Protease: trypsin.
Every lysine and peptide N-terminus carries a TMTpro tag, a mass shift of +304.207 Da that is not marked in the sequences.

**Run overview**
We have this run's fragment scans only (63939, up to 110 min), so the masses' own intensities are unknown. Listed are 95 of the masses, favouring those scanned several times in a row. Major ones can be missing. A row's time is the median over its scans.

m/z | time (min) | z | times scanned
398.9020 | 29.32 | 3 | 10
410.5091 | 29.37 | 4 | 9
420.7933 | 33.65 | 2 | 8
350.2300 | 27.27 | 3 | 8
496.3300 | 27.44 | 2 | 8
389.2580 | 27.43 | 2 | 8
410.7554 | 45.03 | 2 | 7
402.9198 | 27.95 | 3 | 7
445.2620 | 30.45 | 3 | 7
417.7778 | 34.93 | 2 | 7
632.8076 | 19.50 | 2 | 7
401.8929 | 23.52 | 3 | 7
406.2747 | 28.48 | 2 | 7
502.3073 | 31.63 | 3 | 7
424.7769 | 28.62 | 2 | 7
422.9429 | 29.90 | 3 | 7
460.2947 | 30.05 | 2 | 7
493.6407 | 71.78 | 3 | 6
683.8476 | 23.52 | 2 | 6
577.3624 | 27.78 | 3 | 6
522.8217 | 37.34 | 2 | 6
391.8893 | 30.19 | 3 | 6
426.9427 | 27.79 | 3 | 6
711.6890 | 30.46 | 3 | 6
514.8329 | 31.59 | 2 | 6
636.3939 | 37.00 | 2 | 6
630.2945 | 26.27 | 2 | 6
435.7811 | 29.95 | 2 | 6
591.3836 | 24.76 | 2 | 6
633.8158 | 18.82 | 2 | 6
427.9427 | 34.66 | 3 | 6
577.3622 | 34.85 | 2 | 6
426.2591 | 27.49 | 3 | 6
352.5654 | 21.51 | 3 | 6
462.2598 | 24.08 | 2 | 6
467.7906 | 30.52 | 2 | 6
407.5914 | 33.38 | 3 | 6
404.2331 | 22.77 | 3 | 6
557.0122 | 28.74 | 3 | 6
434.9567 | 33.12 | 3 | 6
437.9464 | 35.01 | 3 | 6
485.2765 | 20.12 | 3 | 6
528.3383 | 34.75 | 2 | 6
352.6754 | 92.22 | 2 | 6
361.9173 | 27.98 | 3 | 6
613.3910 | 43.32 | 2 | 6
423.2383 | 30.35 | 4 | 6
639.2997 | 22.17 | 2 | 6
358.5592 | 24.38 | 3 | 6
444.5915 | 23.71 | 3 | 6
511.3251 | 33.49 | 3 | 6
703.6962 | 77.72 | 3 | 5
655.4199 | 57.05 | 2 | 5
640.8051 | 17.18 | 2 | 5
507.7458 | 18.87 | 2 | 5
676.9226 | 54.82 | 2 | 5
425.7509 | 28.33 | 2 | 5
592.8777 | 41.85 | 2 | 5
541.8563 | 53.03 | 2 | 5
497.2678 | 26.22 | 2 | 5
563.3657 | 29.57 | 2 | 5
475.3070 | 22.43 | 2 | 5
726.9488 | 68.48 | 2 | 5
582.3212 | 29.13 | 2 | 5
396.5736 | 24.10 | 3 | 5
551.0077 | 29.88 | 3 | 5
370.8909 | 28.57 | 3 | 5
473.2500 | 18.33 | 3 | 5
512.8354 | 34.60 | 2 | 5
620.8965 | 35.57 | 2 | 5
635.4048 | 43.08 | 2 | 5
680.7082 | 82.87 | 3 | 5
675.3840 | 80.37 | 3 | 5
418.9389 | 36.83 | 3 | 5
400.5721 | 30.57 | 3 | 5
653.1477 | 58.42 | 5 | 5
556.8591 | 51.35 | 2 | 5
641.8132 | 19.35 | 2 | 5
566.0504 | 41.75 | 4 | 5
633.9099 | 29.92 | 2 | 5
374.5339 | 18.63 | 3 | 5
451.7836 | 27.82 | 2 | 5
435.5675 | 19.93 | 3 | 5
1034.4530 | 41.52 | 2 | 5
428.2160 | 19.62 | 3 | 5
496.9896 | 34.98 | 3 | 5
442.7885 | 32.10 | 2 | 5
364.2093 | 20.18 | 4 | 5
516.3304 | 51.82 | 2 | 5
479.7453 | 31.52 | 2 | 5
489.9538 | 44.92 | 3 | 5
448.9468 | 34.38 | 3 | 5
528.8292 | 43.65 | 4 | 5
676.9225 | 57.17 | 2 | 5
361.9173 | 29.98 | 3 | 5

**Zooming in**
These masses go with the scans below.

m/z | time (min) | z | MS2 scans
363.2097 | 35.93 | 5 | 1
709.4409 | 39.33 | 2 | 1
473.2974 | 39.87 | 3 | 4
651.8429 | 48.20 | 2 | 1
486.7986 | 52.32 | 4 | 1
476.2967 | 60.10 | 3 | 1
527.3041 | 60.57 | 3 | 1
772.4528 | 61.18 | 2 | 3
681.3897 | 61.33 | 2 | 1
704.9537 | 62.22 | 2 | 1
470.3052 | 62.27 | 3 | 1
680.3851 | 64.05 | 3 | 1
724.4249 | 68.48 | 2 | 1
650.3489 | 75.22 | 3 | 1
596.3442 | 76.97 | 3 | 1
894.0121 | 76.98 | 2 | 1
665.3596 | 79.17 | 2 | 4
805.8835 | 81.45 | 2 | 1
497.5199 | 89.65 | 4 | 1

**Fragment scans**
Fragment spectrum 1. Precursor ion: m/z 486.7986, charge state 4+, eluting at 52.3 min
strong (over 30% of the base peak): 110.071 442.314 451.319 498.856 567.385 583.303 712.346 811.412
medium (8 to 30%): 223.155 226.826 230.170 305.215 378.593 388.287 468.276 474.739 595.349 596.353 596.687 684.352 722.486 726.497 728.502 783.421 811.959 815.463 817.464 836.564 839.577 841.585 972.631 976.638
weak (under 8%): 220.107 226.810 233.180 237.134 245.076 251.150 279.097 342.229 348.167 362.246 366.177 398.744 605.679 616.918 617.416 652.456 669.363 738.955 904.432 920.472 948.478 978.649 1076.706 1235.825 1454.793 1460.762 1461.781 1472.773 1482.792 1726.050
Peak annotations:
451.32,y1
442.31,y2^2
498.86,y3^2
567.39,y4^2
378.59,y4^3
616.92,y5^2
738.96,y7^2
468.28,b1
583.30,b2
712.35,b3
811.41,b4
948.48,b5
474.74,b5^2
684.35,a3
783.42,a4
920.47,a5
223.16,int(HL-CO)
237.13,int(VH)
245.08,int(DE)
251.15,int(HL)
348.17,int(EVH-H2O)
366.18,int(EVH)
110.07,imm(H)
305.22,whole tag
617.42,y5^2 13C
Putative peptide: YDEVHLKK (prob. 0.99)

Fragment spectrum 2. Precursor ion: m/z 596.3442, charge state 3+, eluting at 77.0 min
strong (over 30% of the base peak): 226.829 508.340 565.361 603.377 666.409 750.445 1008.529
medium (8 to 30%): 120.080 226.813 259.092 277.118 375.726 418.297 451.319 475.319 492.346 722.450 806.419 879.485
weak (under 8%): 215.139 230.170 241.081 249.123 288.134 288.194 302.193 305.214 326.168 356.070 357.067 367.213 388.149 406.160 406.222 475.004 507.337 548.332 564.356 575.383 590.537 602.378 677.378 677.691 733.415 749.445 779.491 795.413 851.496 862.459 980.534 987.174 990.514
Peak annotations:
451.32,y1
508.34,y2
565.36,y3
666.41,y4
779.49,y5
418.30,b1
475.32,b2
603.38,b3
750.45,b4
879.49,b5
1008.53,b6
548.33,y3-NH3
733.42,b4-NH3
862.46,b5-NH3
990.51,b6-H2O
575.38,a3
722.45,a4
851.50,a5
980.53,a6
215.14,int(LT)
241.08,int(EE-H2O)
249.12,int(FE-CO)
259.09,int(EE)
277.12,int(FE)
388.15,int(FEE-H2O)
406.16,int(FEE)
120.08,imm(F)
305.21,whole tag
Putative peptide: LGQFEELTGGK (prob. 0.99)

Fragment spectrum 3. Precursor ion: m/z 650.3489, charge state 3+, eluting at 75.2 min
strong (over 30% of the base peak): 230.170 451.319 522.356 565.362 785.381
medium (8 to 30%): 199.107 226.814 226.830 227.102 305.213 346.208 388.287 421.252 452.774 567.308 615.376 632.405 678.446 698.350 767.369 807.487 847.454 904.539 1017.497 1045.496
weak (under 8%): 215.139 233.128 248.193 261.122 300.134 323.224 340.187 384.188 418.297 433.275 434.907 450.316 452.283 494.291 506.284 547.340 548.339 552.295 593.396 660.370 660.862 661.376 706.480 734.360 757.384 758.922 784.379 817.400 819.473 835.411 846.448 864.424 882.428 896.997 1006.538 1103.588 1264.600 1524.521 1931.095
Peak annotations:
451.32,y1
565.36,y2
678.45,y3
807.49,y4
904.54,y5
452.77,y5^2
452.28,b1
567.31,b2
698.35,b3
785.38,b4
882.43,b5
1045.50,b6
548.34,y2-NH3
767.37,b4-H2O
864.42,b5-H2O
757.38,a4
1017.50,a6
199.11,int(PE-CO)
227.10,int(PE)
233.13,int(PY-CO)
261.12,int(PY)
340.19,int(PEI)
305.21,whole tag
Putative peptide: FDMSPYPEINK (prob. 0.99)

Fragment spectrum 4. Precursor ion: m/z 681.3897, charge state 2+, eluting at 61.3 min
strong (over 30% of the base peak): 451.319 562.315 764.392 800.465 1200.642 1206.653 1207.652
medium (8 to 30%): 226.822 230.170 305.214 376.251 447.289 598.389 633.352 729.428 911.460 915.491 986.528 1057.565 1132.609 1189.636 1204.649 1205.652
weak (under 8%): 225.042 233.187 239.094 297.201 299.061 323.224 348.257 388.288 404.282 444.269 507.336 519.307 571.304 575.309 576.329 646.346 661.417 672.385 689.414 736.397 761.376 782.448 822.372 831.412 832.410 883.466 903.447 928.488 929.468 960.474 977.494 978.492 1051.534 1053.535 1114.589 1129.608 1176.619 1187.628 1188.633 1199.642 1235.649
Peak annotations:
451.32,y1
598.39,y2
729.43,y3
800.47,y4
915.49,y5
986.53,y6
376.25,b1
447.29,b2
562.32,b3
633.35,b4
764.39,b5
911.46,b6
348.26,a1
736.40,a5
883.47,a6
672.39,prec-H2O^2
305.21,whole tag
Putative peptide: AADAMFK (prob. 0.99)

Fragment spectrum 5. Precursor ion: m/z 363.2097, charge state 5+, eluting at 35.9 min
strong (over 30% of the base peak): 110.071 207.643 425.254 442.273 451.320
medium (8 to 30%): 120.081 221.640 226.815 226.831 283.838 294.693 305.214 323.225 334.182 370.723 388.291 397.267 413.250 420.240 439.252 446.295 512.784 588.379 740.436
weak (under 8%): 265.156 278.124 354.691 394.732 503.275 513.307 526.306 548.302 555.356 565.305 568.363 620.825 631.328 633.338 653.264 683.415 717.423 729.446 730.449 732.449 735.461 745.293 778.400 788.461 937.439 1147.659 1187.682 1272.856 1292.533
Peak annotations: none made
Putative peptide: unknown

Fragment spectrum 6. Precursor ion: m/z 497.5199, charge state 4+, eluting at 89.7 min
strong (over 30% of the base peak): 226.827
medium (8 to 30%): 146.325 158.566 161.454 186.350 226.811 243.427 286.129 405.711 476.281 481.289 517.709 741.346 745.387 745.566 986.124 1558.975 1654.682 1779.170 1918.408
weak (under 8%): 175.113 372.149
Peak annotations: none made
Putative peptide: unknown

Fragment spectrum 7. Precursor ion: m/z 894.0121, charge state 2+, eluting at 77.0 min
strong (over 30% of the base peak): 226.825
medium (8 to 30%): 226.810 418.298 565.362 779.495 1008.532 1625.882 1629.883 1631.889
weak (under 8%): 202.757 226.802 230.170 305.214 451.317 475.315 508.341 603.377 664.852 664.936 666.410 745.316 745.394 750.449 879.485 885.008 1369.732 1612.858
Same neutral mass as scan 2, in a different charge state and at about the same time. Recurring here: that scan's b4, b5, b6, y1, y2, y3, y4 and y5.
Peak annotations:
451.32,y1
508.34,y2
565.36,y3
666.41,y4
779.50,y5
1369.73,y10
418.30,b1
475.32,b2
603.38,b3
750.45,b4
879.49,b5
1008.53,b6
885.01,prec-H2O^2
305.21,whole tag
Putative peptide: LGQFEELTGGK (prob. 0.99)

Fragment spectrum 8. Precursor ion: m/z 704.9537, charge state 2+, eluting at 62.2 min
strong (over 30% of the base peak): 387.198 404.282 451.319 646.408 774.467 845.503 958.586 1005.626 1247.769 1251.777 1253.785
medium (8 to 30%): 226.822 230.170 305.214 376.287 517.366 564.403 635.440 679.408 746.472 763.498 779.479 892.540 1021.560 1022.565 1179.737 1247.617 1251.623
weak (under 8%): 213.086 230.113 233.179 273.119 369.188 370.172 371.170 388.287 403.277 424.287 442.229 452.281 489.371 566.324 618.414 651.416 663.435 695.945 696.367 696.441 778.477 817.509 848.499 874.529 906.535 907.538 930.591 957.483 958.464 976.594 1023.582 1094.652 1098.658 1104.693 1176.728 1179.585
Peak annotations:
451.32,y1
564.40,y2
635.44,y3
763.50,y4
892.54,y5
1005.63,y6
404.28,b1
517.37,b2
646.41,b3
774.47,b4
845.50,b5
958.59,b6
746.47,y4-NH3
874.53,y5-H2O
376.29,a1
489.37,a2
618.41,a3
817.51,a5
930.59,a6
695.95,prec-H2O^2
696.44,prec-NH3^2
442.23,int(IEQA)
305.21,whole tag
Putative peptide: VIEQAIK (prob. 0.75); VIEQALK (prob. 0.25)
Further peaks fit a co-eluting peptide: FNLVQDPDR [z=2] - y3 387.20, b2 566.32, b3 679.41, b4 778.48, b5 906.54, b6 1021.56

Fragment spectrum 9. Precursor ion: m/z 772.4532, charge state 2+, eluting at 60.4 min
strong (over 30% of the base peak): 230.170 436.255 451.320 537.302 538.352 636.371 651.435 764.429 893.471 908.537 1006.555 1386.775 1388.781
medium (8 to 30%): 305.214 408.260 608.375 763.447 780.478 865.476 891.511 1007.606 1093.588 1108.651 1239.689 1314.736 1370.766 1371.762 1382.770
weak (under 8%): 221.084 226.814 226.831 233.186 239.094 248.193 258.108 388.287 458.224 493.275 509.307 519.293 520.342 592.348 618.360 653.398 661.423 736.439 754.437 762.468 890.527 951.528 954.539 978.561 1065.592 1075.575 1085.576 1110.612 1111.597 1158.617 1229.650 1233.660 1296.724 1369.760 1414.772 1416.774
Peak annotations:
451.32,y1
538.35,y2
651.44,y3
780.48,y4
908.54,y5
1007.61,y6
1108.65,y7
436.26,b1
537.30,b2
636.37,b3
764.43,b4
893.47,b5
1006.56,b6
1093.59,b7
520.34,y2-H2O
762.47,y4-H2O
890.53,y5-H2O
891.51,y5-NH3
519.29,b2-H2O
618.36,b3-H2O
1075.58,b7-H2O
408.26,a1
509.31,a2
608.38,a3
736.44,a4
865.48,a5
978.56,a6
1065.59,a7
763.45,prec-H2O^2
258.11,int(QE)
458.22,int(TVQE)
305.21,whole tag
Putative peptide: MTVQELSK (prob. 0.99)

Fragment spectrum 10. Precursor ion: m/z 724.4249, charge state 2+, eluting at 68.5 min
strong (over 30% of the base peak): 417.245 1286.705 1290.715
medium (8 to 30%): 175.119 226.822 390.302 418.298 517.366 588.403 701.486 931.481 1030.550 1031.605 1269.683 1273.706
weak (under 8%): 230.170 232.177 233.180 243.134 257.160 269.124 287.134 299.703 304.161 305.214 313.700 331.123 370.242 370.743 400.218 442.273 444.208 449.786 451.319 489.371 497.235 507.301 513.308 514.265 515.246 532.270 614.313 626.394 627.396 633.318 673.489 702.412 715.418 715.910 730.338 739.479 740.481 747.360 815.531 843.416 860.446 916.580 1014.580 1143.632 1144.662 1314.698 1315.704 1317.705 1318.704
Peak annotations:
175.12,y1
304.16,y2
417.25,y3
532.27,y4
633.32,y5
747.36,y6
860.45,y7
931.48,y8
1030.55,y9
418.30,b1
517.37,b2
588.40,b3
701.49,b4
815.53,b5
916.58,b6
1031.61,b7
287.13,y2-NH3
400.22,y3-NH3
514.27,y4-H2O
515.25,y4-NH3
730.34,y6-NH3
843.42,y7-NH3
1014.58,b7-NH3
390.30,a1
489.37,a2
673.49,a4
715.42,prec-H2O^2
715.91,prec-NH3^2
243.13,int(IE)
331.12,int(NTD)
444.21,int(LNTD)
305.21,whole tag
Putative peptide: LVALNTDIER (prob. 0.99)

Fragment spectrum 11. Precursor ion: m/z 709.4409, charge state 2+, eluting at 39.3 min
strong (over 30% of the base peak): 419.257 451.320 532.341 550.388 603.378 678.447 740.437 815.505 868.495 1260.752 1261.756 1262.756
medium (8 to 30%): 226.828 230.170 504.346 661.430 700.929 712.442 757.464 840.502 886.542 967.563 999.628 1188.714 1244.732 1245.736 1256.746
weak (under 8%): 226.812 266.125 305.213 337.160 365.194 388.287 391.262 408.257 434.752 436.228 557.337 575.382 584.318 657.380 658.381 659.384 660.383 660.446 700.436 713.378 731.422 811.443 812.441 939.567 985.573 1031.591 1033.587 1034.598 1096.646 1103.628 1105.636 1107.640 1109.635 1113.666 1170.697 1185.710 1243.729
Peak annotations:
451.32,y1
550.39,y2
678.45,y3
815.51,y4
408.26,y4^2
886.54,y5
999.63,y6
419.26,b1
532.34,b2
603.38,b3
740.44,b4
868.50,b5
434.75,b5^2
967.56,b6
391.26,a1
504.35,a2
575.38,a3
712.44,a4
840.50,a5
939.57,a6
700.44,prec-H2O^2
700.93,prec-NH3^2
266.13,int(HQ)
337.16,int(AHQ)
365.19,int(HQV)
436.23,int(AHQV)
305.21,whole tag
Putative peptide: NIAHQVK (prob. 0.99)

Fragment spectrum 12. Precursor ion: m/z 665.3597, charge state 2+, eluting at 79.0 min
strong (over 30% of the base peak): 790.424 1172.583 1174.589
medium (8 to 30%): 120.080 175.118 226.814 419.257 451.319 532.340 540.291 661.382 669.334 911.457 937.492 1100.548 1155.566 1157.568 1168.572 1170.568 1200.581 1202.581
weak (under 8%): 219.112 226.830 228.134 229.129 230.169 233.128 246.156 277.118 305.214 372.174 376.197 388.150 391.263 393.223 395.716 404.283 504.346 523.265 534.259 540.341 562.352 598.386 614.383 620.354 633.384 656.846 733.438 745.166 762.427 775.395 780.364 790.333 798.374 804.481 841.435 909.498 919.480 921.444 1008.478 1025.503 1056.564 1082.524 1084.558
Peak annotations:
175.12,y1
246.16,y2
393.22,y3
540.29,y4
669.33,y5
798.37,y6
911.46,y7
419.26,b1
532.34,b2
661.38,b3
790.42,b4
937.49,b5
1084.56,b6
229.13,y2-NH3
376.20,y3-NH3
523.27,y4-NH3
780.36,y6-H2O
919.48,b5-H2O
391.26,a1
504.35,a2
633.38,a3
762.43,a4
909.50,a5
1056.56,a6
656.85,prec-NH3^2
372.17,int(LEE)
120.08,imm(F)
305.21,whole tag
Putative peptide: NLEEFFAR (prob. 0.99)

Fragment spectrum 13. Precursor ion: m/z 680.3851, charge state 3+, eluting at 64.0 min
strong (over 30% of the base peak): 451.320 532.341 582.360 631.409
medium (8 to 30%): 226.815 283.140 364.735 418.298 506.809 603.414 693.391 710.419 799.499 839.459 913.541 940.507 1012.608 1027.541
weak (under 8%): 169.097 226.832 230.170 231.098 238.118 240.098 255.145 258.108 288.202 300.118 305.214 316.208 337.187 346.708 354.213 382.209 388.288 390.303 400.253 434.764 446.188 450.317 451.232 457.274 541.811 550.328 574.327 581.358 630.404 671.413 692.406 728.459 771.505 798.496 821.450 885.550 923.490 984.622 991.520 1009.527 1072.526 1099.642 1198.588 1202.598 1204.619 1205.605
Peak annotations:
451.32,y1
582.36,y2
710.42,y3
839.46,y4
940.51,y5
1027.54,y6
418.30,b1
532.34,b2
631.41,b3
728.46,b4
799.50,b5
913.54,b6
1012.61,b7
1099.64,b8
692.41,y3-H2O
693.39,y3-NH3
821.45,y4-H2O
923.49,y5-NH3
1009.53,y6-H2O
390.30,a1
603.41,a3
771.51,a5
885.55,a6
169.10,int(PA)
231.10,int(TE)
240.10,int(EQ-H2O)
258.11,int(EQ)
283.14,int(PAN)
382.21,int(NVPA)
446.19,int(STEQ)
305.21,whole tag
Putative peptide: LNVPANVSTEQMK (prob. 0.99)

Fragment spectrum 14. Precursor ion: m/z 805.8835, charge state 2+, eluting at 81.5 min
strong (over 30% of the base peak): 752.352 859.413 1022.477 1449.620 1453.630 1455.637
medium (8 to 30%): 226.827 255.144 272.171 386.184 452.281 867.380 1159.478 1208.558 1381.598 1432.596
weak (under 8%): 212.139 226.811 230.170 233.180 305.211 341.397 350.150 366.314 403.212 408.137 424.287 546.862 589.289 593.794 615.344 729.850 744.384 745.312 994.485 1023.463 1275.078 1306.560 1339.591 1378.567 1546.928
Peak annotations:
272.17,y2
403.21,y3
589.29,y4
752.35,y5
867.38,y6
1159.48,y8
452.28,b1
615.34,b2
744.38,b3
859.41,b4
1022.48,b5
1208.56,b6
1339.59,b7
255.14,y2-NH3
386.18,y3-NH3
424.29,a1
994.49,a5
350.15,int(YW)
408.14,int(YED)
305.21,whole tag
Putative peptide: FYEDYWMPR (prob. 0.99)

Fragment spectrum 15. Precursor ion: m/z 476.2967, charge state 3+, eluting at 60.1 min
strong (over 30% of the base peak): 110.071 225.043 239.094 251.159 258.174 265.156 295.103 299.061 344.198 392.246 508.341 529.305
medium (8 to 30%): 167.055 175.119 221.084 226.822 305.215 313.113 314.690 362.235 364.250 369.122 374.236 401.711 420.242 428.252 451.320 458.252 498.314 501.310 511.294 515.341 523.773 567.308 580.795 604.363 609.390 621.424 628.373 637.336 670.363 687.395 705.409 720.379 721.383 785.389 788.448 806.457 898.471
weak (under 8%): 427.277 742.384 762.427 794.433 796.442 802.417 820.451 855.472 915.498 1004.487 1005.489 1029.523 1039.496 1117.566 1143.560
Peak annotations:
451.32,y1
508.34,y2
621.42,y3
362.24,b1
604.36,b3
705.41,b4
806.46,b5
687.40,b4-H2O
788.45,b5-H2O
305.22,whole tag
Putative peptide: GLETTLGK (prob. 0.99)
Further peaks fit a co-eluting peptide: SHVINMLDGDALRR [z=4] - y1 175.12, y4 515.34, b2 529.31, b3 628.37, y7 802.42, y8 915.50

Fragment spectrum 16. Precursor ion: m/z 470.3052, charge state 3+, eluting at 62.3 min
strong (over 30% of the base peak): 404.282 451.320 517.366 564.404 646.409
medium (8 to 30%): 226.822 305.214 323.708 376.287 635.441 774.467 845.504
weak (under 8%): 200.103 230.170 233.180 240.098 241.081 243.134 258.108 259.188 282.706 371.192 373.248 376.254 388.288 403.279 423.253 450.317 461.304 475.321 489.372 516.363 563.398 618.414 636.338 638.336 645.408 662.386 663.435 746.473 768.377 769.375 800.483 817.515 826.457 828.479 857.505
Peak annotations:
451.32,y1
564.40,y2
282.71,y2^2
635.44,y3
404.28,b1
517.37,b2
646.41,b3
774.47,b4
845.50,b5
746.47,y4-NH3
828.48,b5-NH3
376.29,a1
489.37,a2
618.41,a3
817.52,a5
200.10,int(QA)
240.10,int(EQ-H2O)
243.13,int(IE)
258.11,int(EQ)
371.19,int(IEQ)
305.21,whole tag
Putative peptide: VIEQAIK (prob. 0.75); VIEQALK (prob. 0.25)

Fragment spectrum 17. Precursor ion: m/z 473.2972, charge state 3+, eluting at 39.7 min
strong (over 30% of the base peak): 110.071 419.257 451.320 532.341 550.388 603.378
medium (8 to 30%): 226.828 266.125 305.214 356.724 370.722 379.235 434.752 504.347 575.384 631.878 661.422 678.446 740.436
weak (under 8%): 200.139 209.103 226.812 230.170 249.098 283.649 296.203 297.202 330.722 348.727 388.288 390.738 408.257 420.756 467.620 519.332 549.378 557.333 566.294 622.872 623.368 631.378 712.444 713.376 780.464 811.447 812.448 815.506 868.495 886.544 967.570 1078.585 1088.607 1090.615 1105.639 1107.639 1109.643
Same neutral mass as scan 11, in a different charge state and at about the same time. Recurring here: scan 11's b5^2, b6, y1, y2, y3, y4, y4^2 and y5.
Peak annotations:
451.32,y1
550.39,y2
678.45,y3
815.51,y4
408.26,y4^2
886.54,y5
419.26,b1
532.34,b2
603.38,b3
740.44,b4
370.72,b4^2
868.50,b5
434.75,b5^2
967.57,b6
661.42,y3-NH3
504.35,a2
575.38,a3
712.44,a4
467.62,prec-NH3^3
209.10,int(AH)
266.13,int(HQ)
110.07,imm(H)
305.21,whole tag
Putative peptide: NIAHQVK (prob. 0.99)

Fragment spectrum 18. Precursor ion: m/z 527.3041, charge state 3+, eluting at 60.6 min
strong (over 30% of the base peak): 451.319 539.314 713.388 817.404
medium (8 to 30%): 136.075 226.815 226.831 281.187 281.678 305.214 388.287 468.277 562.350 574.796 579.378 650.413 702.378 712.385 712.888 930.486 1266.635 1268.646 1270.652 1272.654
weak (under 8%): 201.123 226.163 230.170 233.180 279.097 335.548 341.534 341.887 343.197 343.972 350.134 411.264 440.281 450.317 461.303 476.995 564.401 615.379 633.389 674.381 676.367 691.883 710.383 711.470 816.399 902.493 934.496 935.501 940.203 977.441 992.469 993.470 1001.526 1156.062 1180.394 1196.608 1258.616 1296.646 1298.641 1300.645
Peak annotations:
451.32,y1
226.16,y1^2
579.38,y2
650.41,y3
468.28,b1
539.31,b2
702.38,b3
817.40,b4
930.49,b5
1001.53,b6
562.35,y2-NH3
281.68,y2-NH3^2
633.39,y3-NH3
440.28,a1
674.38,a3
902.49,a5
279.10,int(YD)
350.13,int(AYD)
136.08,imm(Y)
305.21,whole tag
Putative peptide: YAYDLAQK (prob. 0.99)

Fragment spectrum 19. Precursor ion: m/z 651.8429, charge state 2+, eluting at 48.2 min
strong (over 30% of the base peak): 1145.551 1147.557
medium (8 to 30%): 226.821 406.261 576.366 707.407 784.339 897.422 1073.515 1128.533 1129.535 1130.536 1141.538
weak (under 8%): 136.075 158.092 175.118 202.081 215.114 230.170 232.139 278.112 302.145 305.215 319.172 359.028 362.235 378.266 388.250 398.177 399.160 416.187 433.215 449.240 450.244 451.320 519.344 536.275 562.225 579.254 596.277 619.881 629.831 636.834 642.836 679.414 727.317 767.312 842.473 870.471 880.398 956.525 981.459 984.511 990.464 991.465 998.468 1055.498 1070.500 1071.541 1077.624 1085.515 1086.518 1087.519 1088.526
Peak annotations:
175.12,y1
232.14,y2
319.17,y3
433.22,y4
596.28,y5
727.32,y6
784.34,y7
897.42,y8
406.26,b1
519.34,b2
576.37,b3
707.41,b4
870.47,b5
984.51,b6
1071.54,b7
158.09,y1-NH3
215.11,y2-NH3
302.15,y3-NH3
416.19,y4-NH3
579.25,y5-NH3
767.31,y7-NH3
880.40,y8-NH3
378.27,a1
679.41,a4
842.47,a5
642.84,prec-H2O^2
136.08,imm(Y)
305.22,whole tag
Putative peptide: TLGMYNSGR (prob. 0.99)

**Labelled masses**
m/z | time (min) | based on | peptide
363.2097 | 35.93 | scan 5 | unknown
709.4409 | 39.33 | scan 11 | NIAHQVK
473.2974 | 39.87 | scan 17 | NIAHQVK
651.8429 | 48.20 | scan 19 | TLGMYNSGR
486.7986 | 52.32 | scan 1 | YDEVHLKK
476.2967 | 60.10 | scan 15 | GLETTLGK
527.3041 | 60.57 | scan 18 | YAYDLAQK
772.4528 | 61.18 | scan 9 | MTVQELSK
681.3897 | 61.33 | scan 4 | AADAMFK
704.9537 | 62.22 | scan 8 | VIEQAIK (I or L uncertain)
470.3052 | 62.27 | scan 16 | VIEQAIK (I or L uncertain)
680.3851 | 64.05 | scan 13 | LNVPANVSTEQMK
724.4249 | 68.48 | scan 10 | LVALNTDIER
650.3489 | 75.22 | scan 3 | FDMSPYPEINK
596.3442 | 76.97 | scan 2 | LGQFEELTGGK
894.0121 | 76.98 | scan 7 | LGQFEELTGGK
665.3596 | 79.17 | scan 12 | NLEEFFAR
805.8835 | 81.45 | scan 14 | FYEDYWMPR
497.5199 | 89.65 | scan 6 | unknown